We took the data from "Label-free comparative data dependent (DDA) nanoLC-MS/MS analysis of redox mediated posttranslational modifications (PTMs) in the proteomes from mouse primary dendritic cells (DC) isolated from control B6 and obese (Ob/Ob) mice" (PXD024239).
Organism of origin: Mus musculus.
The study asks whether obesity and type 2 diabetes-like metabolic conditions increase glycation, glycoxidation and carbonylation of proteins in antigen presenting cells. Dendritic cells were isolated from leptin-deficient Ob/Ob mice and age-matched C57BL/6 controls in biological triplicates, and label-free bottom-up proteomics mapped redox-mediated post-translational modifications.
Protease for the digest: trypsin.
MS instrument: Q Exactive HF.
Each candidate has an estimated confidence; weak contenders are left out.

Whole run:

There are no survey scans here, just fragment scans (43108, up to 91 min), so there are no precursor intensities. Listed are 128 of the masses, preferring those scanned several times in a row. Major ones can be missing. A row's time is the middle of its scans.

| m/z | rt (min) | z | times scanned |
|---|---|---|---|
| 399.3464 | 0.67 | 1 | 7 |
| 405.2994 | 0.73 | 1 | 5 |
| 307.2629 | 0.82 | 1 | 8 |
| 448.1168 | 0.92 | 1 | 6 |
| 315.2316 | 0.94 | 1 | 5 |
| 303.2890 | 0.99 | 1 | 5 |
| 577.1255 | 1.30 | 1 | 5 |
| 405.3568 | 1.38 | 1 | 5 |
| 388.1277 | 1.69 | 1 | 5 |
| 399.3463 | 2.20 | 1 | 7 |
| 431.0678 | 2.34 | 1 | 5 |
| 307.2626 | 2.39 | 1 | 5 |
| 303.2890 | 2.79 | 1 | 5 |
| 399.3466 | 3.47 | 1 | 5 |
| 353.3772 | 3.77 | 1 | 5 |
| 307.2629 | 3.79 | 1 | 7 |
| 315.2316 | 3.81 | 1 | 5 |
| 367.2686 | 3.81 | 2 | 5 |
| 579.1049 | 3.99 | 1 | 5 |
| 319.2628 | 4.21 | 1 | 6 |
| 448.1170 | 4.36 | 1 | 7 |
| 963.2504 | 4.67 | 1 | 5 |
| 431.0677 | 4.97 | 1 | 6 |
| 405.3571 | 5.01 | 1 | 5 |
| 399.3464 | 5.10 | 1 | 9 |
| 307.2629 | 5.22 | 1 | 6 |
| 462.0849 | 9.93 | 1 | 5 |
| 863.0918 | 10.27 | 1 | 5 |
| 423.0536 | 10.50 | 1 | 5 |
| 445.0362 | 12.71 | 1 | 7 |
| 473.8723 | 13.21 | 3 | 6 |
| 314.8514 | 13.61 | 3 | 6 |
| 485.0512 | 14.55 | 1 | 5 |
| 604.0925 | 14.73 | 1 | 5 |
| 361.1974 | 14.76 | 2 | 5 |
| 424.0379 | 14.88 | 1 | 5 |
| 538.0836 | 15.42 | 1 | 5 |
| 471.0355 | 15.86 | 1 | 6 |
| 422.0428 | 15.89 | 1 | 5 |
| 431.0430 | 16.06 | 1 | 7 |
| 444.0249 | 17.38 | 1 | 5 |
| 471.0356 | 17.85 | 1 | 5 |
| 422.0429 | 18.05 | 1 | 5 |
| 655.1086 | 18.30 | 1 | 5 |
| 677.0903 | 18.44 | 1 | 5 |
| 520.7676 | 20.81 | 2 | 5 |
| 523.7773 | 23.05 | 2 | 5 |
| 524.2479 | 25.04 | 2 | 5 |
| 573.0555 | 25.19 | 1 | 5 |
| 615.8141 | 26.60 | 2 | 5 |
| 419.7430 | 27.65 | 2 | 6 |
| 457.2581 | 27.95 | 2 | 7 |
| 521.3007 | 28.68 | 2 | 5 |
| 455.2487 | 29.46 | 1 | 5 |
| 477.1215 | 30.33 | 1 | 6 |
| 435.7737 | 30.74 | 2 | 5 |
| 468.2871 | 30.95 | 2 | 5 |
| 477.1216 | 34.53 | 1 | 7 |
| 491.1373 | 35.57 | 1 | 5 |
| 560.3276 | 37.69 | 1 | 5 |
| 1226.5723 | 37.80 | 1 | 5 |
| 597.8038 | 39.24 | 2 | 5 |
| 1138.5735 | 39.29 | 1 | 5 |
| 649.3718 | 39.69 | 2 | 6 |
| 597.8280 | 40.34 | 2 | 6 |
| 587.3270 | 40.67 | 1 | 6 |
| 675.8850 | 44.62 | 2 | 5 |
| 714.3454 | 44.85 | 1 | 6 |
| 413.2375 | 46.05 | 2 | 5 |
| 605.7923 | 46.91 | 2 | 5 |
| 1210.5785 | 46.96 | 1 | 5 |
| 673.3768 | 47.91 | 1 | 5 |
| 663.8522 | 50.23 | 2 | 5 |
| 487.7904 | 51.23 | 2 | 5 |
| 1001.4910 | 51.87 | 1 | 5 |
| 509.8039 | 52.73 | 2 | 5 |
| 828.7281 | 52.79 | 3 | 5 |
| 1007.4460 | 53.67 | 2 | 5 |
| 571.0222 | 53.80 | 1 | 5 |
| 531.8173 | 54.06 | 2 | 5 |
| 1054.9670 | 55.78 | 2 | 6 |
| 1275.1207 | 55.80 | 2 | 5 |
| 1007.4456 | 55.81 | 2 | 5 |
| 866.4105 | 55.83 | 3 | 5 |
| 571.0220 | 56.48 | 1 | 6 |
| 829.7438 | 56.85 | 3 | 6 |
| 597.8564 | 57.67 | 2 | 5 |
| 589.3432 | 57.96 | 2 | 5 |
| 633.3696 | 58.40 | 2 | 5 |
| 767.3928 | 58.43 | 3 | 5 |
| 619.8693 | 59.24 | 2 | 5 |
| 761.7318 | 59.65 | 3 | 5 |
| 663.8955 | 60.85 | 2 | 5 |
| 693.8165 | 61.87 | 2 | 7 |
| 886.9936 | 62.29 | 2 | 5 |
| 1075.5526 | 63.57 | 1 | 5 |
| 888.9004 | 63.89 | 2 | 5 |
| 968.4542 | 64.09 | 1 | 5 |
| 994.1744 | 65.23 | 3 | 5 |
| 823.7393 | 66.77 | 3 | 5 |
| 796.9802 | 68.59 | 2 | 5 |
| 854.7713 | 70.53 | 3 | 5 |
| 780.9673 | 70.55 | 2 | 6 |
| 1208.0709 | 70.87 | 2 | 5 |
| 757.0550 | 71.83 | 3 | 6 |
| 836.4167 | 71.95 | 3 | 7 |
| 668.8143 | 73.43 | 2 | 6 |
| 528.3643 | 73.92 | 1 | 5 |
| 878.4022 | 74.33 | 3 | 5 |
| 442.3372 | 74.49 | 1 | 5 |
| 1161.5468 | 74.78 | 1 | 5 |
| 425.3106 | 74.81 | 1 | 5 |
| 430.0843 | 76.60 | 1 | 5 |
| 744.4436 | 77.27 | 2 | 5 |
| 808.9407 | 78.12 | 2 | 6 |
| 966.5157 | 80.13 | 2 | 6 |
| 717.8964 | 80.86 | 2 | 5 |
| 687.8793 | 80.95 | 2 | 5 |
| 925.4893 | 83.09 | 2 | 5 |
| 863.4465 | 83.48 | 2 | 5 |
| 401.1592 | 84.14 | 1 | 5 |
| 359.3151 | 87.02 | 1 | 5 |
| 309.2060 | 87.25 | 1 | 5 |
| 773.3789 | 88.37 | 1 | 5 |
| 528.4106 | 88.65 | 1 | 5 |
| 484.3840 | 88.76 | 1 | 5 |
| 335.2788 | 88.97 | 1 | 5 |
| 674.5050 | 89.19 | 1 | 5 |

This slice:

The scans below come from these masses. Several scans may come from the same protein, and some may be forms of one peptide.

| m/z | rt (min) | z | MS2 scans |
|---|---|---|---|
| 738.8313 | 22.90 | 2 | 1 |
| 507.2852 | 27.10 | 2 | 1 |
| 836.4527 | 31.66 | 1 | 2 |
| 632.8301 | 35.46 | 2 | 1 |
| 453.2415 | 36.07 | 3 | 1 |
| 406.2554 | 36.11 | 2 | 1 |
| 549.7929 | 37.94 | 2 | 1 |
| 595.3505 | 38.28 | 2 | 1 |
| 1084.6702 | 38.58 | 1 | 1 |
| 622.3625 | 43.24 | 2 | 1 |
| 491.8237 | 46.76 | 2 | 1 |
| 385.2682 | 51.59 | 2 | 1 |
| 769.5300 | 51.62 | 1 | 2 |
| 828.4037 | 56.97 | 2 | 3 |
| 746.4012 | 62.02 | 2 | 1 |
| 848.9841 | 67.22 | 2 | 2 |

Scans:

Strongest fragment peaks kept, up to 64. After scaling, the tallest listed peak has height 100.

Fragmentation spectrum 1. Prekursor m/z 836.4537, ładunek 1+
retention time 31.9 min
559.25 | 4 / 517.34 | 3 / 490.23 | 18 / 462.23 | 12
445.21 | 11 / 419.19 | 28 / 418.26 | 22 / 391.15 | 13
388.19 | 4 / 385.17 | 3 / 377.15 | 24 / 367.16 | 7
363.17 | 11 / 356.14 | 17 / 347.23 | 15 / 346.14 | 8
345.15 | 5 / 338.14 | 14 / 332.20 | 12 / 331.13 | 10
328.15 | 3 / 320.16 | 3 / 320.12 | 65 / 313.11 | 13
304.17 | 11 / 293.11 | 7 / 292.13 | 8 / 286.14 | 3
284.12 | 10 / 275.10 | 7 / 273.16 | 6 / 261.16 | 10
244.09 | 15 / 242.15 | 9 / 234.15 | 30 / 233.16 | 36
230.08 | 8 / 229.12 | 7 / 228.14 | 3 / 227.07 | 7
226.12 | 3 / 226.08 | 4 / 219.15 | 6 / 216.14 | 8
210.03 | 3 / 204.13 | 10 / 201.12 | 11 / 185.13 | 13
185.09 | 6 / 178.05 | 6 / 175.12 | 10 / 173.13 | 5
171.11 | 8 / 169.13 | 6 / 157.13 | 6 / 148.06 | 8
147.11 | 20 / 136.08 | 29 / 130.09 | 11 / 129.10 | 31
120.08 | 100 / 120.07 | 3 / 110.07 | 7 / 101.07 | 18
Ranking:
1) DGFVALSK [99%]
Protein: ATP-dependent RNA helicase DDX1 (Ddx1, Q91VR5)
Matched peaks:
559.25 | 4 [unknown] / 517.34 | 3 [y5] / 490.23 | 18 [b5] / 462.23 | 12 [a5]
445.21 | 11 [unknown] / 419.19 | 28 [b4] / 418.26 | 22 [y4] / 391.15 | 13 [unknown]
388.19 | 4 [unknown] / 385.17 | 3 [unknown] / 377.15 | 24 [unknown] / 367.16 | 7 [unknown]
363.17 | 11 [unknown] / 356.14 | 17 [unknown] / 347.23 | 15 [y3] / 346.14 | 8 [unknown]
345.15 | 5 [unknown] / 338.14 | 14 [unknown] / 332.20 | 12 [unknown] / 331.13 | 10 [unknown]
328.15 | 3 [unknown] / 320.16 | 3 [unknown] / 320.12 | 65 [b3] / 313.11 | 13 [unknown]
304.17 | 11 [int GFV] / 293.11 | 7 [unknown] / 292.13 | 8 [a3] / 286.14 | 3 [unknown]
284.12 | 10 [unknown] / 275.10 | 7 [unknown] / 273.16 | 6 [unknown] / 261.16 | 10 [unknown]
244.09 | 15 [unknown] / 242.15 | 9 [unknown] / 234.15 | 30 [y2] / 233.16 | 36 [unknown]
230.08 | 8 [unknown] / 229.12 | 7 [unknown] / 228.14 | 3 [unknown] / 227.07 | 7 [unknown]
226.12 | 3 [unknown] / 226.08 | 4 [unknown] / 219.15 | 6 [unknown] / 216.14 | 8 [y2-H2O]
210.03 | 3 [unknown] / 204.13 | 10 [unknown] / 201.12 | 11 [unknown] / 185.13 | 13 [unknown]
185.09 | 6 [unknown] / 178.05 | 6 [unknown] / 175.12 | 10 [unknown] / 173.13 | 5 [unknown]
171.11 | 8 [unknown] / 169.13 | 6 [unknown] / 157.13 | 6 [unknown] / 148.06 | 8 [unknown]
147.11 | 20 [y1] / 136.08 | 29 [unknown] / 130.09 | 11 [unknown] / 129.10 | 31 [y1-H2O]
120.08 | 100 [Imm-F] / 120.07 | 3 [unknown] / 110.07 | 7 [unknown] / 101.07 | 18 [unknown]

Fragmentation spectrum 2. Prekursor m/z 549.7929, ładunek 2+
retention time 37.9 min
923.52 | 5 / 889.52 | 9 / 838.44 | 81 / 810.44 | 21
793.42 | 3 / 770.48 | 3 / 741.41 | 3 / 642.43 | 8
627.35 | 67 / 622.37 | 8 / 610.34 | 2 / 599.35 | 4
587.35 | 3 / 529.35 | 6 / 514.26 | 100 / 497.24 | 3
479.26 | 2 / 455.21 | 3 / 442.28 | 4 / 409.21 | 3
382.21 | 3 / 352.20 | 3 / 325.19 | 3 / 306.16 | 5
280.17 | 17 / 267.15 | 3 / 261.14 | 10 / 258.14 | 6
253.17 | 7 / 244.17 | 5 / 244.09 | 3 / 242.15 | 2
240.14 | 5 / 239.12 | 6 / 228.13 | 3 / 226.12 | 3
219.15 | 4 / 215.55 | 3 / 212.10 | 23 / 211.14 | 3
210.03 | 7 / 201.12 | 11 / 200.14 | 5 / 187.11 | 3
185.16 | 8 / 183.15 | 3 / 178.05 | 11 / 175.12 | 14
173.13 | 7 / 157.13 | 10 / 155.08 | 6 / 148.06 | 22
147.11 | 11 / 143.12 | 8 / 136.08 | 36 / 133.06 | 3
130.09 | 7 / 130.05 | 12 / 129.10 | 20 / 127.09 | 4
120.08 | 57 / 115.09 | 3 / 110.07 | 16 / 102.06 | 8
Ranking:
1) IREDLPNLE [98%]
Protein: Vacuolar protein sorting-associated protein 35 (Vps35, Q9EQH3)
Matched peaks:
923.52 | 5 [unknown] / 889.52 | 9 [unknown] / 838.44 | 81 [b7] / 810.44 | 21 [a7]
793.42 | 3 [unknown] / 770.48 | 3 [unknown] / 741.41 | 3 [unknown] / 642.43 | 8 [unknown]
627.35 | 67 [b5] / 622.37 | 8 [unknown] / 610.34 | 2 [unknown] / 599.35 | 4 [a5]
587.35 | 3 [unknown] / 529.35 | 6 [unknown] / 514.26 | 100 [b4] / 497.24 | 3 [b4-NH3]
479.26 | 2 [unknown] / 455.21 | 3 [y4-NH3] / 442.28 | 4 [unknown] / 409.21 | 3 [unknown]
382.21 | 3 [b3-NH3] / 352.20 | 3 [unknown] / 325.19 | 3 [int LPN] / 306.16 | 5 [unknown]
280.17 | 17 [unknown] / 267.15 | 3 [unknown] / 261.14 | 10 [y2] / 258.14 | 6 [unknown]
253.17 | 7 [b2-NH3] / 244.17 | 5 [unknown] / 244.09 | 3 [unknown] / 242.15 | 2 [unknown]
240.14 | 5 [unknown] / 239.12 | 6 [unknown] / 228.13 | 3 [int NL] / 226.12 | 3 [unknown]
219.15 | 4 [unknown] / 215.55 | 3 [unknown] / 212.10 | 23 [int PN] / 211.14 | 3 [int LP]
210.03 | 7 [unknown] / 201.12 | 11 [unknown] / 200.14 | 5 [int NL-CO] / 187.11 | 3 [unknown]
185.16 | 8 [unknown] / 183.15 | 3 [int LP-CO] / 178.05 | 11 [unknown] / 175.12 | 14 [unknown]
173.13 | 7 [unknown] / 157.13 | 10 [unknown] / 155.08 | 6 [unknown] / 148.06 | 22 [y1]
147.11 | 11 [unknown] / 143.12 | 8 [unknown] / 136.08 | 36 [unknown] / 133.06 | 3 [unknown]
130.09 | 7 [unknown] / 130.05 | 12 [y1-H2O] / 129.10 | 20 [unknown] / 127.09 | 4 [unknown]
120.08 | 57 [unknown] / 115.09 | 3 [unknown] / 110.07 | 16 [unknown] / 102.06 | 8 [Imm-E]

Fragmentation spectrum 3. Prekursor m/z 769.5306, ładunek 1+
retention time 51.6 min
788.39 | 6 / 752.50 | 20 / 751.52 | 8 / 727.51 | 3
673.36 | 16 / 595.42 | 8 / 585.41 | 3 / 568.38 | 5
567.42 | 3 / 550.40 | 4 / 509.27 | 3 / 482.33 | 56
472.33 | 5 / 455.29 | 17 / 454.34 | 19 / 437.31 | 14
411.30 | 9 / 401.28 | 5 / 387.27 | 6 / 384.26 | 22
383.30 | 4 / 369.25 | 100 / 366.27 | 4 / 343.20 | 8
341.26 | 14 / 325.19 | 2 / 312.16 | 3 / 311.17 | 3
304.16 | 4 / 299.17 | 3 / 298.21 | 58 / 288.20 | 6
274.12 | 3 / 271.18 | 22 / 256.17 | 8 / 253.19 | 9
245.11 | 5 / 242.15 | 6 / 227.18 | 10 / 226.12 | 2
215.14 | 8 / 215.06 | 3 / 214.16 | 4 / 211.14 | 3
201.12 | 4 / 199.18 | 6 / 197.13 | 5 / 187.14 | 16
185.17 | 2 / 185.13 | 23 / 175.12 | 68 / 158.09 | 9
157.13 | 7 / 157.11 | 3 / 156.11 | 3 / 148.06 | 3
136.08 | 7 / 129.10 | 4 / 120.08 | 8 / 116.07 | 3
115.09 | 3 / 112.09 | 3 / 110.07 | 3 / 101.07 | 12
Ranking:
1) LLAALIR [20%]
2) LIAALIR [20%]
3) IIAAILR [20%]
4) LLAAILR [20%]
I/L variants: identical fragment masses.
Protein: Ryanodine receptor 2 (Ryr2, E9Q401) (or a close relative), if the peptide is right
Matched peaks (first sequence):
788.39 | 6 [unknown] / 752.50 | 20 [parent-NH3] / 751.52 | 8 [parent-H2O] / 727.51 | 3 [unknown]
673.36 | 16 [unknown] / 595.42 | 8 [b6] / 585.41 | 3 [unknown] / 568.38 | 5 [unknown]
567.42 | 3 [a6] / 550.40 | 4 [unknown] / 509.27 | 3 [unknown] / 482.33 | 56 [b5]
472.33 | 5 [y4] / 455.29 | 17 [y4-NH3] / 454.34 | 19 [a5] / 437.31 | 14 [unknown]
411.30 | 9 [unknown] / 401.28 | 5 [y3] / 387.27 | 6 [unknown] / 384.26 | 22 [unknown]
383.30 | 4 [unknown] / 369.25 | 100 [b4] / 366.27 | 4 [unknown] / 343.20 | 8 [unknown]
341.26 | 14 [a4] / 325.19 | 2 [unknown] / 312.16 | 3 [unknown] / 311.17 | 3 [unknown]
304.16 | 4 [unknown] / 299.17 | 3 [unknown] / 298.21 | 58 [b3] / 288.20 | 6 [y2]
274.12 | 3 [unknown] / 271.18 | 22 [unknown] / 256.17 | 8 [int LAA] / 253.19 | 9 [unknown]
245.11 | 5 [unknown] / 242.15 | 6 [unknown] / 227.18 | 10 [b2] / 226.12 | 2 [unknown]
215.14 | 8 [unknown] / 215.06 | 3 [unknown] / 214.16 | 4 [unknown] / 211.14 | 3 [unknown]
201.12 | 4 [unknown] / 199.18 | 6 [a2] / 197.13 | 5 [unknown] / 187.14 | 16 [unknown]
185.17 | 2 [unknown] / 185.13 | 23 [int LA] / 175.12 | 68 [y1] / 158.09 | 9 [unknown]
157.13 | 7 [int LA-CO] / 157.11 | 3 [y1-H2O] / 156.11 | 3 [unknown] / 148.06 | 3 [unknown]
136.08 | 7 [unknown] / 129.10 | 4 [unknown] / 120.08 | 8 [unknown] / 116.07 | 3 [unknown]
115.09 | 3 [unknown] / 112.09 | 3 [Imm-R-NH3] / 110.07 | 3 [unknown] / 101.07 | 12 [unknown]

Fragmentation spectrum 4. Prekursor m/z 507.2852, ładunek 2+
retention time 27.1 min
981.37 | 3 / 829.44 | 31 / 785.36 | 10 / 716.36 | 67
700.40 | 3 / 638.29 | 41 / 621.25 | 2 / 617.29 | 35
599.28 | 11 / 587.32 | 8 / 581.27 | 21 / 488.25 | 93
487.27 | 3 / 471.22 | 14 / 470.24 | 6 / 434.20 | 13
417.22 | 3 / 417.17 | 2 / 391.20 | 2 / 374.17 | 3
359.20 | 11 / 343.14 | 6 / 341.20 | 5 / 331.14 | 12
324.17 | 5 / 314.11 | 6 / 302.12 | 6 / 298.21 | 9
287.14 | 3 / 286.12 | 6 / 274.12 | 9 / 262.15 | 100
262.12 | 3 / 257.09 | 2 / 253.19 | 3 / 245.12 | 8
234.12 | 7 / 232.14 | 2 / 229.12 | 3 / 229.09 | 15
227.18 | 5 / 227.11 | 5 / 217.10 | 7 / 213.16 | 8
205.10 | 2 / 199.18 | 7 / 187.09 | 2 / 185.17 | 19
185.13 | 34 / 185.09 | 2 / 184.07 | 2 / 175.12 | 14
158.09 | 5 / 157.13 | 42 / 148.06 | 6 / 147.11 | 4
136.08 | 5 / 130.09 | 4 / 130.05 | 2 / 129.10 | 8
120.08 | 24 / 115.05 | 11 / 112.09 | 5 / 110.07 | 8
Ranking:
1) ALIVEPSRE [99%]
Protein: ATP-dependent RNA helicase DDX1 (Ddx1, Q91VR5)
Matched peaks:
981.37 | 3 [unknown] / 829.44 | 31 [y7] / 785.36 | 10 [unknown] / 716.36 | 67 [y6]
700.40 | 3 [unknown] / 638.29 | 41 [unknown] / 621.25 | 2 [unknown] / 617.29 | 35 [y5]
599.28 | 11 [y5-H2O] / 587.32 | 8 [unknown] / 581.27 | 21 [unknown] / 488.25 | 93 [y4]
487.27 | 3 [unknown] / 471.22 | 14 [y4-NH3] / 470.24 | 6 [y4-H2O] / 434.20 | 13 [unknown]
417.22 | 3 [unknown] / 417.17 | 2 [unknown] / 391.20 | 2 [y3] / 374.17 | 3 [y3-NH3]
359.20 | 11 [unknown] / 343.14 | 6 [unknown] / 341.20 | 5 [int PSR] / 331.14 | 12 [unknown]
324.17 | 5 [unknown] / 314.11 | 6 [unknown] / 302.12 | 6 [unknown] / 298.21 | 9 [b3]
287.14 | 3 [y2-NH3] / 286.12 | 6 [unknown] / 274.12 | 9 [unknown] / 262.15 | 100 [unknown]
262.12 | 3 [unknown] / 257.09 | 2 [unknown] / 253.19 | 3 [unknown] / 245.12 | 8 [unknown]
234.12 | 7 [unknown] / 232.14 | 2 [unknown] / 229.12 | 3 [int VE] / 229.09 | 15 [unknown]
227.18 | 5 [int LI] / 227.11 | 5 [unknown] / 217.10 | 7 [unknown] / 213.16 | 8 [int IV]
205.10 | 2 [unknown] / 199.18 | 7 [int LI-CO] / 187.09 | 2 [unknown] / 185.17 | 19 [int IV-CO]
185.13 | 34 [b2] / 185.09 | 2 [int PS] / 184.07 | 2 [unknown] / 175.12 | 14 [unknown]
158.09 | 5 [unknown] / 157.13 | 42 [a2] / 148.06 | 6 [y1] / 147.11 | 4 [unknown]
136.08 | 5 [unknown] / 130.09 | 4 [unknown] / 130.05 | 2 [y1-H2O] / 129.10 | 8 [unknown]
120.08 | 24 [unknown] / 115.05 | 11 [unknown] / 112.09 | 5 [Imm-R-NH3] / 110.07 | 8 [unknown]

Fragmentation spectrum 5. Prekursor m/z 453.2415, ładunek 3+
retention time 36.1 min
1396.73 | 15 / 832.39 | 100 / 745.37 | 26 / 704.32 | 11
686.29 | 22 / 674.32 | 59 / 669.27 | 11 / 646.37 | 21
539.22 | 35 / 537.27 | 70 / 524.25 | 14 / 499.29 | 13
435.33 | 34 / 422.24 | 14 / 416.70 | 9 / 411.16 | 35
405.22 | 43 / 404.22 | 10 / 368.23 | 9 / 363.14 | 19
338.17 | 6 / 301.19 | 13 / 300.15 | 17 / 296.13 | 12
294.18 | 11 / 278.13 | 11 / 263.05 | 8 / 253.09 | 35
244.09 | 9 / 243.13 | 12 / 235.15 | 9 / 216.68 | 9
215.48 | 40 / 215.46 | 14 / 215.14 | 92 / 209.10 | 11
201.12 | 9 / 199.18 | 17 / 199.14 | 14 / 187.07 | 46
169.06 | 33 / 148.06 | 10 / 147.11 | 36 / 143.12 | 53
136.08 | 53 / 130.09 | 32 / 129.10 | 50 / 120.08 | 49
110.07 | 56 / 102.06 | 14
Ranking:
1) IEGLISAHDQFK [99%]
Protein: Alpha-actinin-4 (Actn4, P57780)
Matched peaks:
1396.73 | 15 [unknown] / 832.39 | 100 [y7] / 745.37 | 26 [y6] / 704.32 | 11 [unknown]
686.29 | 22 [unknown] / 674.32 | 59 [y5] / 669.27 | 11 [unknown] / 646.37 | 21 [unknown]
539.22 | 35 [unknown] / 537.27 | 70 [y4] / 524.25 | 14 [unknown] / 499.29 | 13 [unknown]
435.33 | 34 [unknown] / 422.24 | 14 [y3] / 416.70 | 9 [y7++] / 411.16 | 35 [int SAHD]
405.22 | 43 [y3-NH3] / 404.22 | 10 [unknown] / 368.23 | 9 [unknown] / 363.14 | 19 [unknown]
338.17 | 6 [unknown] / 301.19 | 13 [unknown] / 300.15 | 17 [b3] / 296.13 | 12 [unknown]
294.18 | 11 [y2] / 278.13 | 11 [unknown] / 263.05 | 8 [unknown] / 253.09 | 35 [int HD]
244.09 | 9 [int DQ] / 243.13 | 12 [b2] / 235.15 | 9 [unknown] / 216.68 | 9 [unknown]
215.48 | 40 [unknown] / 215.46 | 14 [unknown] / 215.14 | 92 [a2] / 209.10 | 11 [int AH]
201.12 | 9 [int IS] / 199.18 | 17 [unknown] / 199.14 | 14 [unknown] / 187.07 | 46 [int EG]
169.06 | 33 [int EG-H2O] / 148.06 | 10 [unknown] / 147.11 | 36 [y1] / 143.12 | 53 [unknown]
136.08 | 53 [unknown] / 130.09 | 32 [y1-NH3] / 129.10 | 50 [y1-H2O] / 120.08 | 49 [Imm-F]
110.07 | 56 [Imm-H] / 102.06 | 14 [Imm-E]

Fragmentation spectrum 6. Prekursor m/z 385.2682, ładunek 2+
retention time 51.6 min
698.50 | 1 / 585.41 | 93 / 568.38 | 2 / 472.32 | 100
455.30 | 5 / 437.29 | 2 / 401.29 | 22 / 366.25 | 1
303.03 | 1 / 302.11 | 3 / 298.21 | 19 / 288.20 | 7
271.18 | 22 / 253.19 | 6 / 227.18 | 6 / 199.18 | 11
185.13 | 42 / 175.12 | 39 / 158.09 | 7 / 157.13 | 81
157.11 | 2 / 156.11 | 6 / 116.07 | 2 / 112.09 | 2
Ranking:
1) LLAALIR [20%]
2) LIAALIR [20%]
3) IIAAILR [20%]
4) LLAAILR [20%]
I/L variants: identical fragment masses.
Protein: Ryanodine receptor 2 (Ryr2, E9Q401) (or a close relative), if the peptide is right
Matched peaks (first sequence):
698.50 | 1 [unknown] / 585.41 | 93 [unknown] / 568.38 | 2 [unknown] / 472.32 | 100 [y4]
455.30 | 5 [y4-NH3] / 437.29 | 2 [unknown] / 401.29 | 22 [y3] / 366.25 | 1 [unknown]
303.03 | 1 [unknown] / 302.11 | 3 [unknown] / 298.21 | 19 [b3] / 288.20 | 7 [y2]
271.18 | 22 [y2-NH3] / 253.19 | 6 [unknown] / 227.18 | 6 [b2] / 199.18 | 11 [a2]
185.13 | 42 [int LA] / 175.12 | 39 [y1] / 158.09 | 7 [y1-NH3] / 157.13 | 81 [int LA-CO]
157.11 | 2 [y1-H2O] / 156.11 | 6 [unknown] / 116.07 | 2 [unknown] / 112.09 | 2 [Imm-R-NH3]

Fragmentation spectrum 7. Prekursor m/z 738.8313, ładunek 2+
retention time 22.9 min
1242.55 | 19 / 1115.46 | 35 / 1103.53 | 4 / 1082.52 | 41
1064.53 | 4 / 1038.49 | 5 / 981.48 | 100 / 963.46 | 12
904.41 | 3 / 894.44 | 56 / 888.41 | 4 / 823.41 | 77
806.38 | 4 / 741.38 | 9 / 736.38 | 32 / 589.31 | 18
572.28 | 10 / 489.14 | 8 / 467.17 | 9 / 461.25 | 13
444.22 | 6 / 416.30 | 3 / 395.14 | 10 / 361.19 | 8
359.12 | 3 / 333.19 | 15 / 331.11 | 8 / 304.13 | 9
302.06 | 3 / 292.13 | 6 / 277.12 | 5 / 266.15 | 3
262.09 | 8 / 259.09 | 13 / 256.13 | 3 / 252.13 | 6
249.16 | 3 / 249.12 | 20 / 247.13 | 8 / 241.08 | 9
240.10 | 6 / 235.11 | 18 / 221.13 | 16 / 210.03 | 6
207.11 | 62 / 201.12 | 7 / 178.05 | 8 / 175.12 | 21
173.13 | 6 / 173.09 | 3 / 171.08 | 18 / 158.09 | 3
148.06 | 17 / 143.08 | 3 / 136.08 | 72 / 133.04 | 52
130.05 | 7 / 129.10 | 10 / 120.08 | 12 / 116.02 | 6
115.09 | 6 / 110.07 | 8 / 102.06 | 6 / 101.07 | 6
Ranking:
1) AYC[+57.0215]TSASFQQGTR [99%]
Protein: Rho guanine nucleotide exchange factor 6 (Arhgef6, Q8K4I3)
Matched peaks:
1242.55 | 19 [y11] / 1115.46 | 35 [unknown] / 1103.53 | 4 [unknown] / 1082.52 | 41 [y10]
1064.53 | 4 [unknown] / 1038.49 | 5 [unknown] / 981.48 | 100 [y9] / 963.46 | 12 [y9-H2O]
904.41 | 3 [unknown] / 894.44 | 56 [y8] / 888.41 | 4 [unknown] / 823.41 | 77 [y7]
806.38 | 4 [y7-NH3] / 741.38 | 9 [unknown] / 736.38 | 32 [y6] / 589.31 | 18 [y5]
572.28 | 10 [y5-NH3] / 489.14 | 8 [unknown] / 467.17 | 9 [unknown] / 461.25 | 13 [y4]
444.22 | 6 [y4-NH3] / 416.30 | 3 [unknown] / 395.14 | 10 [b3] / 361.19 | 8 [unknown]
359.12 | 3 [unknown] / 333.19 | 15 [y3] / 331.11 | 8 [unknown] / 304.13 | 9 [unknown]
302.06 | 3 [unknown] / 292.13 | 6 [unknown] / 277.12 | 5 [unknown] / 266.15 | 3 [unknown]
262.09 | 8 [int C[+57.0215]T] / 259.09 | 13 [unknown] / 256.13 | 3 [unknown] / 252.13 | 6 [unknown]
249.16 | 3 [unknown] / 249.12 | 20 [unknown] / 247.13 | 8 [unknown] / 241.08 | 9 [unknown]
240.10 | 6 [unknown] / 235.11 | 18 [b2] / 221.13 | 16 [unknown] / 210.03 | 6 [unknown]
207.11 | 62 [a2] / 201.12 | 7 [unknown] / 178.05 | 8 [unknown] / 175.12 | 21 [y1]
173.13 | 6 [unknown] / 173.09 | 3 [unknown] / 171.08 | 18 [unknown] / 158.09 | 3 [y1-NH3]
148.06 | 17 [unknown] / 143.08 | 3 [unknown] / 136.08 | 72 [Imm-Y] / 133.04 | 52 [Imm-C(cam)]
130.05 | 7 [unknown] / 129.10 | 10 [unknown] / 120.08 | 12 [Imm-F] / 116.02 | 6 [unknown]
115.09 | 6 [unknown] / 110.07 | 8 [unknown] / 102.06 | 6 [unknown] / 101.07 | 6 [Imm-Q]

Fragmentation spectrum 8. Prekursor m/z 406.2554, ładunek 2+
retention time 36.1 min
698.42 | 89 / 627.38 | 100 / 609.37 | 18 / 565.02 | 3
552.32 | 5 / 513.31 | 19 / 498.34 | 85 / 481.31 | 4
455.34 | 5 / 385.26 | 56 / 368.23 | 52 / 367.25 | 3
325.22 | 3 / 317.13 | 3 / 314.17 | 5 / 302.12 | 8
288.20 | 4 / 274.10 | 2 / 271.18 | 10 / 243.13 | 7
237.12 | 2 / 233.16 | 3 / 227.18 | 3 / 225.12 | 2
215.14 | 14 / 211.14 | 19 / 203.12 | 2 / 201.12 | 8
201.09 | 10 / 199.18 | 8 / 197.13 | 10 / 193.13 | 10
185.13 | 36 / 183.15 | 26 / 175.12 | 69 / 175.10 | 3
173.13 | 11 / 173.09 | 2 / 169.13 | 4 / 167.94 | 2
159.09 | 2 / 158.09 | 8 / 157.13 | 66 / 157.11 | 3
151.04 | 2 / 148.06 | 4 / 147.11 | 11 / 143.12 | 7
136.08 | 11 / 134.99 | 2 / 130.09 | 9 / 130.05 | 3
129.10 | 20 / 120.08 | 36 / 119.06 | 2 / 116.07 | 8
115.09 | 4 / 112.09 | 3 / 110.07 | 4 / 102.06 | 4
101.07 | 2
Ranking:
1) LAELPLR [99%]
Protein: Vacuolar protein sorting-associated protein 35 (Vps35, Q9EQH3)
Matched peaks:
698.42 | 89 [y6] / 627.38 | 100 [y5] / 609.37 | 18 [y5-H2O] / 565.02 | 3 [unknown]
552.32 | 5 [unknown] / 513.31 | 19 [unknown] / 498.34 | 85 [y4] / 481.31 | 4 [y4-NH3]
455.34 | 5 [unknown] / 385.26 | 56 [y3] / 368.23 | 52 [y3-NH3] / 367.25 | 3 [y3-H2O]
325.22 | 3 [unknown] / 317.13 | 3 [unknown] / 314.17 | 5 [b3] / 302.12 | 8 [unknown]
288.20 | 4 [y2] / 274.10 | 2 [unknown] / 271.18 | 10 [y2-NH3] / 243.13 | 7 [int EL]
237.12 | 2 [unknown] / 233.16 | 3 [unknown] / 227.18 | 3 [unknown] / 225.12 | 2 [int EL-H2O]
215.14 | 14 [int EL-CO] / 211.14 | 19 [int LP] / 203.12 | 2 [unknown] / 201.12 | 8 [unknown]
201.09 | 10 [int AE] / 199.18 | 8 [unknown] / 197.13 | 10 [unknown] / 193.13 | 10 [unknown]
185.13 | 36 [b2] / 183.15 | 26 [int LP-CO] / 175.12 | 69 [y1] / 175.10 | 3 [unknown]
173.13 | 11 [unknown] / 173.09 | 2 [int AE-CO] / 169.13 | 4 [unknown] / 167.94 | 2 [unknown]
159.09 | 2 [unknown] / 158.09 | 8 [y1-NH3] / 157.13 | 66 [a2] / 157.11 | 3 [y1-H2O]
151.04 | 2 [unknown] / 148.06 | 4 [unknown] / 147.11 | 11 [unknown] / 143.12 | 7 [unknown]
136.08 | 11 [unknown] / 134.99 | 2 [unknown] / 130.09 | 9 [unknown] / 130.05 | 3 [unknown]
129.10 | 20 [unknown] / 120.08 | 36 [unknown] / 119.06 | 2 [unknown] / 116.07 | 8 [unknown]
115.09 | 4 [unknown] / 112.09 | 3 [Imm-R-NH3] / 110.07 | 4 [unknown] / 102.06 | 4 [Imm-E]
101.07 | 2 [unknown]

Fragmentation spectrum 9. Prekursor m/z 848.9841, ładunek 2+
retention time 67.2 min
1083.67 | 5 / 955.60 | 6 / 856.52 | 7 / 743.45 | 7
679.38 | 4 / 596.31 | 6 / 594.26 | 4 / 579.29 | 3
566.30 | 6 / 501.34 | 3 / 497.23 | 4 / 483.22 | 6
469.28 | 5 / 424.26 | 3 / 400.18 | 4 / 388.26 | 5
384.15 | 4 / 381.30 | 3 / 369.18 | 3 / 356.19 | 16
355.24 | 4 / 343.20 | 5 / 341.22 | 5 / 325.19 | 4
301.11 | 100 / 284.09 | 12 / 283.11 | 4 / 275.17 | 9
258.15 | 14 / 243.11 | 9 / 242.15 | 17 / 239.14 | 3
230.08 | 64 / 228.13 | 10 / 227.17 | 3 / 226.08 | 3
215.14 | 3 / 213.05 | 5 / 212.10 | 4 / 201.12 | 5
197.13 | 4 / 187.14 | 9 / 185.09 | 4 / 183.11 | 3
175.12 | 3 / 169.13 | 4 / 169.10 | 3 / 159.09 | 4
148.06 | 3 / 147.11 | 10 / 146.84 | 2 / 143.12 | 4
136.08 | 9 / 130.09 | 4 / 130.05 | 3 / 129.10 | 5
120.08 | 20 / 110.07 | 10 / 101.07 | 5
Ranking:
1) NDAVTIQVLNQLIQK [99%]
Protein: Vacuolar protein sorting-associated protein 35 (Vps35, Q9EQH3)
Matched peaks:
1083.67 | 5 [y9] / 955.60 | 6 [y8] / 856.52 | 7 [y7] / 743.45 | 7 [y6]
679.38 | 4 [unknown] / 596.31 | 6 [b6-H2O] / 594.26 | 4 [unknown] / 579.29 | 3 [unknown]
566.30 | 6 [unknown] / 501.34 | 3 [y4] / 497.23 | 4 [unknown] / 483.22 | 6 [b5-H2O]
469.28 | 5 [int LNQL] / 424.26 | 3 [unknown] / 400.18 | 4 [b4] / 388.26 | 5 [y3]
384.15 | 4 [unknown] / 381.30 | 3 [unknown] / 369.18 | 3 [unknown] / 356.19 | 16 [int LNQ]
355.24 | 4 [int QLI] / 343.20 | 5 [int TIQ] / 341.22 | 5 [int IQV] / 325.19 | 4 [int TIQ-H2O]
301.11 | 100 [b3] / 284.09 | 12 [b3-NH3] / 283.11 | 4 [b3-H2O] / 275.17 | 9 [y2]
258.15 | 14 [y2-NH3] / 243.11 | 9 [int NQ] / 242.15 | 17 [int IQ] / 239.14 | 3 [unknown]
230.08 | 64 [b2] / 228.13 | 10 [int QV] / 227.17 | 3 [int LI] / 226.08 | 3 [unknown]
215.14 | 3 [int TI] / 213.05 | 5 [b2-NH3] / 212.10 | 4 [unknown] / 201.12 | 5 [int VT]
197.13 | 4 [int TI-H2O] / 187.14 | 9 [int TI-CO] / 185.09 | 4 [unknown] / 183.11 | 3 [int VT-H2O]
175.12 | 3 [unknown] / 169.13 | 4 [unknown] / 169.10 | 3 [unknown] / 159.09 | 4 [unknown]
148.06 | 3 [unknown] / 147.11 | 10 [y1] / 146.84 | 2 [unknown] / 143.12 | 4 [unknown]
136.08 | 9 [unknown] / 130.09 | 4 [y1-NH3] / 130.05 | 3 [unknown] / 129.10 | 5 [y1-H2O]
120.08 | 20 [unknown] / 110.07 | 10 [unknown] / 101.07 | 5 [Imm-Q]

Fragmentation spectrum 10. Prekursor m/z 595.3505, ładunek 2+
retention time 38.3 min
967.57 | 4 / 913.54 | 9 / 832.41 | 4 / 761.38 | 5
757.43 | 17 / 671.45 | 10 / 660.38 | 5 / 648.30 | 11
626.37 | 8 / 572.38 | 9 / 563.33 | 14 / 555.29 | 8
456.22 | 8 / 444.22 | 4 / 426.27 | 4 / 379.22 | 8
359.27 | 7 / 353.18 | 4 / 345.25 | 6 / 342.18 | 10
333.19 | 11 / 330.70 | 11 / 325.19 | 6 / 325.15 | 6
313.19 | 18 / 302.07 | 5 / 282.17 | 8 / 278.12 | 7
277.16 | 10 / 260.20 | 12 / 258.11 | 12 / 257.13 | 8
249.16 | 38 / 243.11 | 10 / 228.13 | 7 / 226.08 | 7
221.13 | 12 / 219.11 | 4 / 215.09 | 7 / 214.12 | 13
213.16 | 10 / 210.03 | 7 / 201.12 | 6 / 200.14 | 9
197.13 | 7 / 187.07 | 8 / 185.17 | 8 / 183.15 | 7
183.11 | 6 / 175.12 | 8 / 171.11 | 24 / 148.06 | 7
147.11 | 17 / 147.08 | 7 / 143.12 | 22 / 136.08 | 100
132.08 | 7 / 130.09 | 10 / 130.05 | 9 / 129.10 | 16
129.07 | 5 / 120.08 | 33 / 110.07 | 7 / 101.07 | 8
Ranking:
1) IYNQVNVVLK [90%]
Protein: CYFIP-related Rac1 interactor B (Cyrib, Q921M7)
Matched peaks:
967.57 | 4 [unknown] / 913.54 | 9 [y8] / 832.41 | 4 [unknown] / 761.38 | 5 [unknown]
757.43 | 17 [unknown] / 671.45 | 10 [unknown] / 660.38 | 5 [unknown] / 648.30 | 11 [unknown]
626.37 | 8 [unknown] / 572.38 | 9 [y5] / 563.33 | 14 [unknown] / 555.29 | 8 [unknown]
456.22 | 8 [int NQVN] / 444.22 | 4 [unknown] / 426.27 | 4 [int NVVL] / 379.22 | 8 [unknown]
359.27 | 7 [y3] / 353.18 | 4 [unknown] / 345.25 | 6 [unknown] / 342.18 | 10 [int NQV]
333.19 | 11 [unknown] / 330.70 | 11 [unknown] / 325.19 | 6 [unknown] / 325.15 | 6 [unknown]
313.19 | 18 [int VNV] / 302.07 | 5 [unknown] / 282.17 | 8 [unknown] / 278.12 | 7 [unknown]
277.16 | 10 [b2] / 260.20 | 12 [y2] / 258.11 | 12 [unknown] / 257.13 | 8 [unknown]
249.16 | 38 [a2] / 243.11 | 10 [unknown] / 228.13 | 7 [unknown] / 226.08 | 7 [unknown]
221.13 | 12 [unknown] / 219.11 | 4 [unknown] / 215.09 | 7 [unknown] / 214.12 | 13 [unknown]
213.16 | 10 [unknown] / 210.03 | 7 [unknown] / 201.12 | 6 [unknown] / 200.14 | 9 [unknown]
197.13 | 7 [unknown] / 187.07 | 8 [unknown] / 185.17 | 8 [unknown] / 183.15 | 7 [unknown]
183.11 | 6 [unknown] / 175.12 | 8 [unknown] / 171.11 | 24 [unknown] / 148.06 | 7 [unknown]
147.11 | 17 [y1] / 147.08 | 7 [unknown] / 143.12 | 22 [unknown] / 136.08 | 100 [Imm-Y]
132.08 | 7 [unknown] / 130.09 | 10 [y1-NH3] / 130.05 | 9 [unknown] / 129.10 | 16 [y1-H2O]
129.07 | 5 [unknown] / 120.08 | 33 [unknown] / 110.07 | 7 [unknown] / 101.07 | 8 [Imm-Q]

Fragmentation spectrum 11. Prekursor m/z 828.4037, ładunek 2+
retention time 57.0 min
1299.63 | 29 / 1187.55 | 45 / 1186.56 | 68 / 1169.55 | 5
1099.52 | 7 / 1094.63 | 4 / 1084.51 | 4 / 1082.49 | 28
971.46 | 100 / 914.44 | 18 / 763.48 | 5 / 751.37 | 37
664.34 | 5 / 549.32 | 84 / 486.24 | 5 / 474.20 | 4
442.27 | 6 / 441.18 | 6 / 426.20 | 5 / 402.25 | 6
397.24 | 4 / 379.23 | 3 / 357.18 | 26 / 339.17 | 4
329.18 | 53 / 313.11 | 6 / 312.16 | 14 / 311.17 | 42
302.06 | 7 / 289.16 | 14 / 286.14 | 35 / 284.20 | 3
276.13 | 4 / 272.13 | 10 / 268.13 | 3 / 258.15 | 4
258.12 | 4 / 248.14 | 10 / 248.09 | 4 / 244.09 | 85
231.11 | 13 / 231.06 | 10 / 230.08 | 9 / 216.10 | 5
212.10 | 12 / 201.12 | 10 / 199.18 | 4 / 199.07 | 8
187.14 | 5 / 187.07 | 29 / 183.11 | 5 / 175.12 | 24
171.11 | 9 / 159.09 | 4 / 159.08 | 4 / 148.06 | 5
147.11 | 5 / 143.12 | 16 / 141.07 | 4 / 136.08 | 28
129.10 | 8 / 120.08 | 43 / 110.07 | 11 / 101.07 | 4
Ranking:
1) ADGLLSQGYSDFINR [99%]
Protein: ATP-dependent RNA helicase DDX1 (Ddx1, Q91VR5)
Matched peaks:
1299.63 | 29 [y11] / 1187.55 | 45 [unknown] / 1186.56 | 68 [y10] / 1169.55 | 5 [unknown]
1099.52 | 7 [y9] / 1094.63 | 4 [unknown] / 1084.51 | 4 [unknown] / 1082.49 | 28 [y9-NH3]
971.46 | 100 [y8] / 914.44 | 18 [y7] / 763.48 | 5 [unknown] / 751.37 | 37 [y6]
664.34 | 5 [y5] / 549.32 | 84 [y4] / 486.24 | 5 [y8++] / 474.20 | 4 [unknown]
442.27 | 6 [int LLSQ] / 441.18 | 6 [unknown] / 426.20 | 5 [unknown] / 402.25 | 6 [y3]
397.24 | 4 [unknown] / 379.23 | 3 [unknown] / 357.18 | 26 [b4] / 339.17 | 4 [b4-H2O]
329.18 | 53 [a4] / 313.11 | 6 [unknown] / 312.16 | 14 [unknown] / 311.17 | 42 [unknown]
302.06 | 7 [unknown] / 289.16 | 14 [y2] / 286.14 | 35 [int DGL] / 284.20 | 3 [int GLL]
276.13 | 4 [unknown] / 272.13 | 10 [y2-NH3] / 268.13 | 3 [unknown] / 258.15 | 4 [unknown]
258.12 | 4 [unknown] / 248.14 | 10 [unknown] / 248.09 | 4 [unknown] / 244.09 | 85 [b3]
231.11 | 13 [unknown] / 231.06 | 10 [unknown] / 230.08 | 9 [unknown] / 216.10 | 5 [a3]
212.10 | 12 [unknown] / 201.12 | 10 [int LS] / 199.18 | 4 [unknown] / 199.07 | 8 [unknown]
187.14 | 5 [unknown] / 187.07 | 29 [b2] / 183.11 | 5 [int LS-H2O] / 175.12 | 24 [y1]
171.11 | 9 [int GL] / 159.09 | 4 [unknown] / 159.08 | 4 [a2] / 148.06 | 5 [unknown]
147.11 | 5 [unknown] / 143.12 | 16 [int GL-CO] / 141.07 | 4 [unknown] / 136.08 | 28 [Imm-Y]
129.10 | 8 [unknown] / 120.08 | 43 [Imm-F] / 110.07 | 11 [unknown] / 101.07 | 4 [Imm-Q]

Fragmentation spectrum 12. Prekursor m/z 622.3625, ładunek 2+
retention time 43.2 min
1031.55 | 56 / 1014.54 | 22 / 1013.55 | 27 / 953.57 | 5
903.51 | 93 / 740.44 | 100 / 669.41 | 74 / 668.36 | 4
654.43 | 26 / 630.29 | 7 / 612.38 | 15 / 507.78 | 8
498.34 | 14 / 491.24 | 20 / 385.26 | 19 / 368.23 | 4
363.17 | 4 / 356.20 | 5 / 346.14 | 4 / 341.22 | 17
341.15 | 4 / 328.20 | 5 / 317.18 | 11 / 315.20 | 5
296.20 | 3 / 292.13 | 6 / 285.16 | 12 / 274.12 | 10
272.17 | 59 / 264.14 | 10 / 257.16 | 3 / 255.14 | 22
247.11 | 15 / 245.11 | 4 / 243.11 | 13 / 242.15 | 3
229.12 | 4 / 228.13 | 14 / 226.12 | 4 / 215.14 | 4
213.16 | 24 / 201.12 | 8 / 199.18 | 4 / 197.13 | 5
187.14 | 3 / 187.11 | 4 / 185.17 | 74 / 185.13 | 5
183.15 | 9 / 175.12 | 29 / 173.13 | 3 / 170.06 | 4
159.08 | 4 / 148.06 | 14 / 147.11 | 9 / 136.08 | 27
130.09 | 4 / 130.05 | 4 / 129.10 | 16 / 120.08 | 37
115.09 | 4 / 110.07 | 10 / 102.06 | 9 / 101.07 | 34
Ranking:
1) LVQYAGNIIPR [99%]
Protein: Vacuolar protein sorting-associated protein 35 (Vps35, Q9EQH3)
Matched peaks:
1031.55 | 56 [unknown] / 1014.54 | 22 [y9-NH3] / 1013.55 | 27 [unknown] / 953.57 | 5 [unknown]
903.51 | 93 [y8] / 740.44 | 100 [y7] / 669.41 | 74 [y6] / 668.36 | 4 [unknown]
654.43 | 26 [unknown] / 630.29 | 7 [unknown] / 612.38 | 15 [y5] / 507.78 | 8 [unknown]
498.34 | 14 [y4] / 491.24 | 20 [unknown] / 385.26 | 19 [y3] / 368.23 | 4 [y3-NH3]
363.17 | 4 [int QYA] / 356.20 | 5 [int AGNI] / 346.14 | 4 [unknown] / 341.22 | 17 [b3]
341.15 | 4 [unknown] / 328.20 | 5 [unknown] / 317.18 | 11 [unknown] / 315.20 | 5 [unknown]
296.20 | 3 [unknown] / 292.13 | 6 [int QY] / 285.16 | 12 [int GNI] / 274.12 | 10 [unknown]
272.17 | 59 [y2] / 264.14 | 10 [int QY-CO] / 257.16 | 3 [unknown] / 255.14 | 22 [y2-NH3]
247.11 | 15 [unknown] / 245.11 | 4 [unknown] / 243.11 | 13 [int AGN] / 242.15 | 3 [unknown]
229.12 | 4 [unknown] / 228.13 | 14 [int VQ] / 226.12 | 4 [unknown] / 215.14 | 4 [unknown]
213.16 | 24 [b2] / 201.12 | 8 [unknown] / 199.18 | 4 [unknown] / 197.13 | 5 [unknown]
187.14 | 3 [unknown] / 187.11 | 4 [unknown] / 185.17 | 74 [a2] / 185.13 | 5 [unknown]
183.15 | 9 [unknown] / 175.12 | 29 [y1] / 173.13 | 3 [unknown] / 170.06 | 4 [unknown]
159.08 | 4 [unknown] / 148.06 | 14 [unknown] / 147.11 | 9 [unknown] / 136.08 | 27 [Imm-Y]
130.09 | 4 [unknown] / 130.05 | 4 [unknown] / 129.10 | 16 [unknown] / 120.08 | 37 [unknown]
115.09 | 4 [unknown] / 110.07 | 10 [unknown] / 102.06 | 9 [unknown] / 101.07 | 34 [Imm-Q]

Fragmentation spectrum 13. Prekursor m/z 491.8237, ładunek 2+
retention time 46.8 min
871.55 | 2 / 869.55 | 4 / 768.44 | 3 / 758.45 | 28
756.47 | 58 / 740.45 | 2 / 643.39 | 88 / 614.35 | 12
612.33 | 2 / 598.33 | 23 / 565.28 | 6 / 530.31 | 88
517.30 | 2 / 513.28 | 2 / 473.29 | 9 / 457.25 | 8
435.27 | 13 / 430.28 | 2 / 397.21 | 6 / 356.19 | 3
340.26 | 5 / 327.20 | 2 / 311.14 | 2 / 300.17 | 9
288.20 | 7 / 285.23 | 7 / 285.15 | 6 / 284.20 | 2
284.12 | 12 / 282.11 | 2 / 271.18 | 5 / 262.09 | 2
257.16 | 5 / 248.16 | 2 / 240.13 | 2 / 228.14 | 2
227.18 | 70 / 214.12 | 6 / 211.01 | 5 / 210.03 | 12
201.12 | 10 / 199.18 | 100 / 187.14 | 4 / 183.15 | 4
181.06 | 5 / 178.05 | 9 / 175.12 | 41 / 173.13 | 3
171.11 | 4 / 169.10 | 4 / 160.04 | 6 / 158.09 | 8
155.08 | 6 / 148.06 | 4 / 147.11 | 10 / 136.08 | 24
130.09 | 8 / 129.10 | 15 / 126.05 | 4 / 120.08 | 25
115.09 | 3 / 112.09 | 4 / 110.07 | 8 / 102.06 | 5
Ranking:
1) LLIIGGVAAR [99%]
Protein: ATP-dependent RNA helicase DDX1 (Ddx1, Q91VR5)
Matched peaks:
871.55 | 2 [unknown] / 869.55 | 4 [unknown] / 768.44 | 3 [unknown] / 758.45 | 28 [unknown]
756.47 | 58 [y8] / 740.45 | 2 [unknown] / 643.39 | 88 [y7] / 614.35 | 12 [unknown]
612.33 | 2 [unknown] / 598.33 | 23 [unknown] / 565.28 | 6 [unknown] / 530.31 | 88 [y6]
517.30 | 2 [unknown] / 513.28 | 2 [y6-NH3] / 473.29 | 9 [y5] / 457.25 | 8 [unknown]
435.27 | 13 [unknown] / 430.28 | 2 [unknown] / 397.21 | 6 [unknown] / 356.19 | 3 [unknown]
340.26 | 5 [b3] / 327.20 | 2 [int IGGV] / 311.14 | 2 [unknown] / 300.17 | 9 [y3-NH3]
288.20 | 7 [unknown] / 285.23 | 7 [unknown] / 285.15 | 6 [int GGVA] / 284.20 | 2 [int IIG]
284.12 | 12 [unknown] / 282.11 | 2 [unknown] / 271.18 | 5 [unknown] / 262.09 | 2 [unknown]
257.16 | 5 [unknown] / 248.16 | 2 [unknown] / 240.13 | 2 [unknown] / 228.14 | 2 [int IGG]
227.18 | 70 [b2] / 214.12 | 6 [int GGV] / 211.01 | 5 [unknown] / 210.03 | 12 [unknown]
201.12 | 10 [unknown] / 199.18 | 100 [a2] / 187.14 | 4 [unknown] / 183.15 | 4 [unknown]
181.06 | 5 [unknown] / 178.05 | 9 [unknown] / 175.12 | 41 [y1] / 173.13 | 3 [unknown]
171.11 | 4 [int IG] / 169.10 | 4 [unknown] / 160.04 | 6 [unknown] / 158.09 | 8 [y1-NH3]
155.08 | 6 [unknown] / 148.06 | 4 [unknown] / 147.11 | 10 [unknown] / 136.08 | 24 [unknown]
130.09 | 8 [unknown] / 129.10 | 15 [unknown] / 126.05 | 4 [unknown] / 120.08 | 25 [unknown]
115.09 | 3 [unknown] / 112.09 | 4 [Imm-R-NH3] / 110.07 | 8 [unknown] / 102.06 | 5 [unknown]

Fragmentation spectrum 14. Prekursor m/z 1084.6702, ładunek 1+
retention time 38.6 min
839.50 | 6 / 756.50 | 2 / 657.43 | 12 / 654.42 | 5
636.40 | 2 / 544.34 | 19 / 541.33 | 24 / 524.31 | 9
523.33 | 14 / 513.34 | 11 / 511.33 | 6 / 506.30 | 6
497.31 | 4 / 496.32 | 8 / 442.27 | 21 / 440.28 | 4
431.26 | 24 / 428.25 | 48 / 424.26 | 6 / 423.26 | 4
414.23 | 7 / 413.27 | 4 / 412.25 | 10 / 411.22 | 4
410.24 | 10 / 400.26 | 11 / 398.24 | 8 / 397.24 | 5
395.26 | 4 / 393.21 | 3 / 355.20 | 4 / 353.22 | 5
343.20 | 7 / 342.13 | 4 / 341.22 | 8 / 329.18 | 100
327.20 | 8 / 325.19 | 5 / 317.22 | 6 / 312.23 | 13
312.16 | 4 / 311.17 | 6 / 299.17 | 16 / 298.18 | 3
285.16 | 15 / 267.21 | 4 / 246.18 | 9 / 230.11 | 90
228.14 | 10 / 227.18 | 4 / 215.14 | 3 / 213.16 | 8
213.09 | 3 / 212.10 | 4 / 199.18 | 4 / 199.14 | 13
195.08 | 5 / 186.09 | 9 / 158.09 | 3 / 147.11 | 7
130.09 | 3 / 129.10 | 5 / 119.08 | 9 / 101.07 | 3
Ranking:
1) VLNTLLAVNK [85%]
2) VLNTLLANVK [10%]
The peaks leave doubt about the order of one residue pair.
Protein: Rho guanine nucleotide exchange factor 6 (Arhgef6, Q8K4I3)
Matched peaks (first sequence):
839.50 | 6 [unknown] / 756.50 | 2 [unknown] / 657.43 | 12 [y6] / 654.42 | 5 [b6]
636.40 | 2 [b6-H2O] / 544.34 | 19 [y5] / 541.33 | 24 [b5] / 524.31 | 9 [b5-NH3]
523.33 | 14 [b5-H2O] / 513.34 | 11 [a5] / 511.33 | 6 [unknown] / 506.30 | 6 [unknown]
497.31 | 4 [unknown] / 496.32 | 8 [unknown] / 442.27 | 21 [int LNTL] / 440.28 | 4 [unknown]
431.26 | 24 [y4] / 428.25 | 48 [b4] / 424.26 | 6 [unknown] / 423.26 | 4 [unknown]
414.23 | 7 [unknown] / 413.27 | 4 [unknown] / 412.25 | 10 [unknown] / 411.22 | 4 [unknown]
410.24 | 10 [unknown] / 400.26 | 11 [a4] / 398.24 | 8 [int LAVN] / 397.24 | 5 [unknown]
395.26 | 4 [unknown] / 393.21 | 3 [unknown] / 355.20 | 4 [unknown] / 353.22 | 5 [unknown]
343.20 | 7 [unknown] / 342.13 | 4 [unknown] / 341.22 | 8 [unknown] / 329.18 | 100 [int LNT]
327.20 | 8 [b3] / 325.19 | 5 [unknown] / 317.22 | 6 [unknown] / 312.23 | 13 [unknown]
312.16 | 4 [unknown] / 311.17 | 6 [int LNT-H2O] / 299.17 | 16 [unknown] / 298.18 | 3 [unknown]
285.16 | 15 [int AVN] / 267.21 | 4 [unknown] / 246.18 | 9 [unknown] / 230.11 | 90 [unknown]
228.14 | 10 [unknown] / 227.18 | 4 [unknown] / 215.14 | 3 [unknown] / 213.16 | 8 [b2]
213.09 | 3 [unknown] / 212.10 | 4 [unknown] / 199.18 | 4 [unknown] / 199.14 | 13 [unknown]
195.08 | 5 [unknown] / 186.09 | 9 [unknown] / 158.09 | 3 [unknown] / 147.11 | 7 [y1]
130.09 | 3 [unknown] / 129.10 | 5 [y1-H2O] / 119.08 | 9 [unknown] / 101.07 | 3 [unknown]

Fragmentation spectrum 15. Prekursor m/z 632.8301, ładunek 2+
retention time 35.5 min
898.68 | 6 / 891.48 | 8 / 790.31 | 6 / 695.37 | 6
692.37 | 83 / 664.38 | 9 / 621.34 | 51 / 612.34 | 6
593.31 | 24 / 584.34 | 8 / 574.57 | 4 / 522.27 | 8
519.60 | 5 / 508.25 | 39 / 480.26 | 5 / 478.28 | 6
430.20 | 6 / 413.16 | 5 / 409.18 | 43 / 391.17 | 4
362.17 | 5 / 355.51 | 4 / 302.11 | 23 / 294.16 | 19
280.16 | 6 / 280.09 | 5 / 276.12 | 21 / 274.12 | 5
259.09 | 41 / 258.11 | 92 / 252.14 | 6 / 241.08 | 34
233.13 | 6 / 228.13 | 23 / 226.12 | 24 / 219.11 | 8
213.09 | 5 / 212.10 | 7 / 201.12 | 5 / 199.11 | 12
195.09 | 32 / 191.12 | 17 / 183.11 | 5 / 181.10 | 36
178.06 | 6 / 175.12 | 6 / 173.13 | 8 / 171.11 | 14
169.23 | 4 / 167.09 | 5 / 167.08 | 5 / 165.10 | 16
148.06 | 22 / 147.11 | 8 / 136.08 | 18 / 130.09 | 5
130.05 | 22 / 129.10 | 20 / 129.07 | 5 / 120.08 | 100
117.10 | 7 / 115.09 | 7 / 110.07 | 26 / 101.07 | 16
Ranking:
1) GHVDVLAPTVQE [99%]
Protein: ATP-dependent RNA helicase DDX1 (Ddx1, Q91VR5)
Matched peaks:
898.68 | 6 [unknown] / 891.48 | 8 [unknown] / 790.31 | 6 [unknown] / 695.37 | 6 [unknown]
692.37 | 83 [b7] / 664.38 | 9 [a7] / 621.34 | 51 [b6] / 612.34 | 6 [unknown]
593.31 | 24 [unknown] / 584.34 | 8 [unknown] / 574.57 | 4 [unknown] / 522.27 | 8 [unknown]
519.60 | 5 [unknown] / 508.25 | 39 [b5] / 480.26 | 5 [a5] / 478.28 | 6 [unknown]
430.20 | 6 [unknown] / 413.16 | 5 [unknown] / 409.18 | 43 [b4] / 391.17 | 4 [b4-H2O]
362.17 | 5 [unknown] / 355.51 | 4 [unknown] / 302.11 | 23 [unknown] / 294.16 | 19 [b3]
280.16 | 6 [unknown] / 280.09 | 5 [unknown] / 276.12 | 21 [y2] / 274.12 | 5 [unknown]
259.09 | 41 [unknown] / 258.11 | 92 [y2-H2O] / 252.14 | 6 [unknown] / 241.08 | 34 [unknown]
233.13 | 6 [unknown] / 228.13 | 23 [int VQ] / 226.12 | 24 [unknown] / 219.11 | 8 [unknown]
213.09 | 5 [unknown] / 212.10 | 7 [unknown] / 201.12 | 5 [int TV] / 199.11 | 12 [int PT]
195.09 | 32 [b2] / 191.12 | 17 [unknown] / 183.11 | 5 [int TV-H2O] / 181.10 | 36 [int PT-H2O]
178.06 | 6 [unknown] / 175.12 | 6 [unknown] / 173.13 | 8 [int TV-CO] / 171.11 | 14 [int PT-CO]
169.23 | 4 [unknown] / 167.09 | 5 [a2] / 167.08 | 5 [unknown] / 165.10 | 16 [unknown]
148.06 | 22 [y1] / 147.11 | 8 [unknown] / 136.08 | 18 [unknown] / 130.09 | 5 [unknown]
130.05 | 22 [y1-H2O] / 129.10 | 20 [unknown] / 129.07 | 5 [unknown] / 120.08 | 100 [unknown]
117.10 | 7 [unknown] / 115.09 | 7 [unknown] / 110.07 | 26 [Imm-H] / 101.07 | 16 [Imm-Q]

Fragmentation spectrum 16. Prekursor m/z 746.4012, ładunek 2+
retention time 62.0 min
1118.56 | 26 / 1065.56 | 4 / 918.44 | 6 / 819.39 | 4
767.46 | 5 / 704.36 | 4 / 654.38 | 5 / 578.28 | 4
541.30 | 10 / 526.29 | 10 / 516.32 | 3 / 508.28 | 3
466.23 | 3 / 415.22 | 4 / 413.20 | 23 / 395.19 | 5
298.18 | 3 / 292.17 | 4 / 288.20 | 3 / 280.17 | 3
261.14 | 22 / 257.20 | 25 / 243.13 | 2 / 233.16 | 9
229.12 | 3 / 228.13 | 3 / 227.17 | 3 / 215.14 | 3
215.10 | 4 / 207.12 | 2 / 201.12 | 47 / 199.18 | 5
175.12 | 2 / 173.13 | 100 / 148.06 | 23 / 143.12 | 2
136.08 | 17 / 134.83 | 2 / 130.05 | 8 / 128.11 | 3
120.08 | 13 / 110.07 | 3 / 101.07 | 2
Ranking:
1) SIVDYKPSLDLLE [99%]
Protein: Alpha-actinin-4 (Actn4, P57780)
Matched peaks:
1118.56 | 26 [b10] / 1065.56 | 4 [unknown] / 918.44 | 6 [unknown] / 819.39 | 4 [unknown]
767.46 | 5 [unknown] / 704.36 | 4 [unknown] / 654.38 | 5 [unknown] / 578.28 | 4 [b5]
541.30 | 10 [unknown] / 526.29 | 10 [int PSLDL] / 516.32 | 3 [unknown] / 508.28 | 3 [unknown]
466.23 | 3 [unknown] / 415.22 | 4 [b4] / 413.20 | 23 [int PSLD] / 395.19 | 5 [unknown]
298.18 | 3 [int PSL] / 292.17 | 4 [int YK] / 288.20 | 3 [unknown] / 280.17 | 3 [int PSL-H2O]
261.14 | 22 [y2] / 257.20 | 25 [unknown] / 243.13 | 2 [y2-H2O] / 233.16 | 9 [unknown]
229.12 | 3 [int LD] / 228.13 | 3 [unknown] / 227.17 | 3 [int LL] / 215.14 | 3 [unknown]
215.10 | 4 [int VD] / 207.12 | 2 [unknown] / 201.12 | 47 [b2] / 199.18 | 5 [int LL-CO]
175.12 | 2 [unknown] / 173.13 | 100 [a2] / 148.06 | 23 [y1] / 143.12 | 2 [unknown]
136.08 | 17 [Imm-Y] / 134.83 | 2 [unknown] / 130.05 | 8 [y1-H2O] / 128.11 | 3 [unknown]
120.08 | 13 [unknown] / 110.07 | 3 [unknown] / 101.07 | 2 [unknown]

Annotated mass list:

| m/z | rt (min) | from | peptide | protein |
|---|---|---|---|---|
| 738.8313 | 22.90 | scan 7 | AYC[+57.0215]TSASFQQGTR | Arhgef6 |
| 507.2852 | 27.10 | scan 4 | ALIVEPSRE | Ddx1 |
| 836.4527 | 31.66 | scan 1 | DGFVALSK | Ddx1 |
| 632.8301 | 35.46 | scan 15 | GHVDVLAPTVQE | Ddx1 |
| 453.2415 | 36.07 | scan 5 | IEGLISAHDQFK | Actn4 |
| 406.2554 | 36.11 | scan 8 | LAELPLR | Vps35 |
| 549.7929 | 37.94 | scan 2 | IREDLPNLE | Vps35 |
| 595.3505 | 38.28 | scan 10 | IYNQVNVVLK | Cyrib |
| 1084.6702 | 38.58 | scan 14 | VLNTLLAVNK | Arhgef6 |
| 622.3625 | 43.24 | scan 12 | LVQYAGNIIPR | Vps35 |
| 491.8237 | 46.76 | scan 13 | LLIIGGVAAR | Ddx1 |
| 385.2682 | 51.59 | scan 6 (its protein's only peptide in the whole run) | LLAALIR (only a guess) | Ryr2 (or a close relative), if the peptide is right (rests on one peptide) |
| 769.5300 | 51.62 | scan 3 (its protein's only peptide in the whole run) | LLAALIR (only a guess) | Ryr2 (or a close relative), if the peptide is right (rests on one peptide) |
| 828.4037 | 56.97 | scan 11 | ADGLLSQGYSDFINR | Ddx1 |
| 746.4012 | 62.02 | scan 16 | SIVDYKPSLDLLE | Actn4 |
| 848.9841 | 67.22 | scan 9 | NDAVTIQVLNQLIQK | Vps35 |

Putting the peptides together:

- Scans 1, 4, 11, 13 and 15: 5 peptides of ATP-dependent RNA helicase DDX1 (Ddx1, Q91VR5). These scans cover residues 253-260, 289-297, 321-330, 372-386 and 703-714 of its 740 residues.
- Scans 2, 8, 9 and 12: 4 peptides of Vacuolar protein sorting-associated protein 35 (Vps35, Q9EQH3). These scans cover residues 97-107, 576-582 and 735-758 of its 796 residues.
- Scans 5 and 16: 2 peptides of Alpha-actinin-4 (Actn4, P57780). These scans cover residues 564-575 and 697-709 of its 912 residues.
- Scans 7 and 14: 2 peptides of Rho guanine nucleotide exchange factor 6 (Arhgef6, Q8K4I3). These scans cover residues 99-108 and 664-676 of its 771 residues.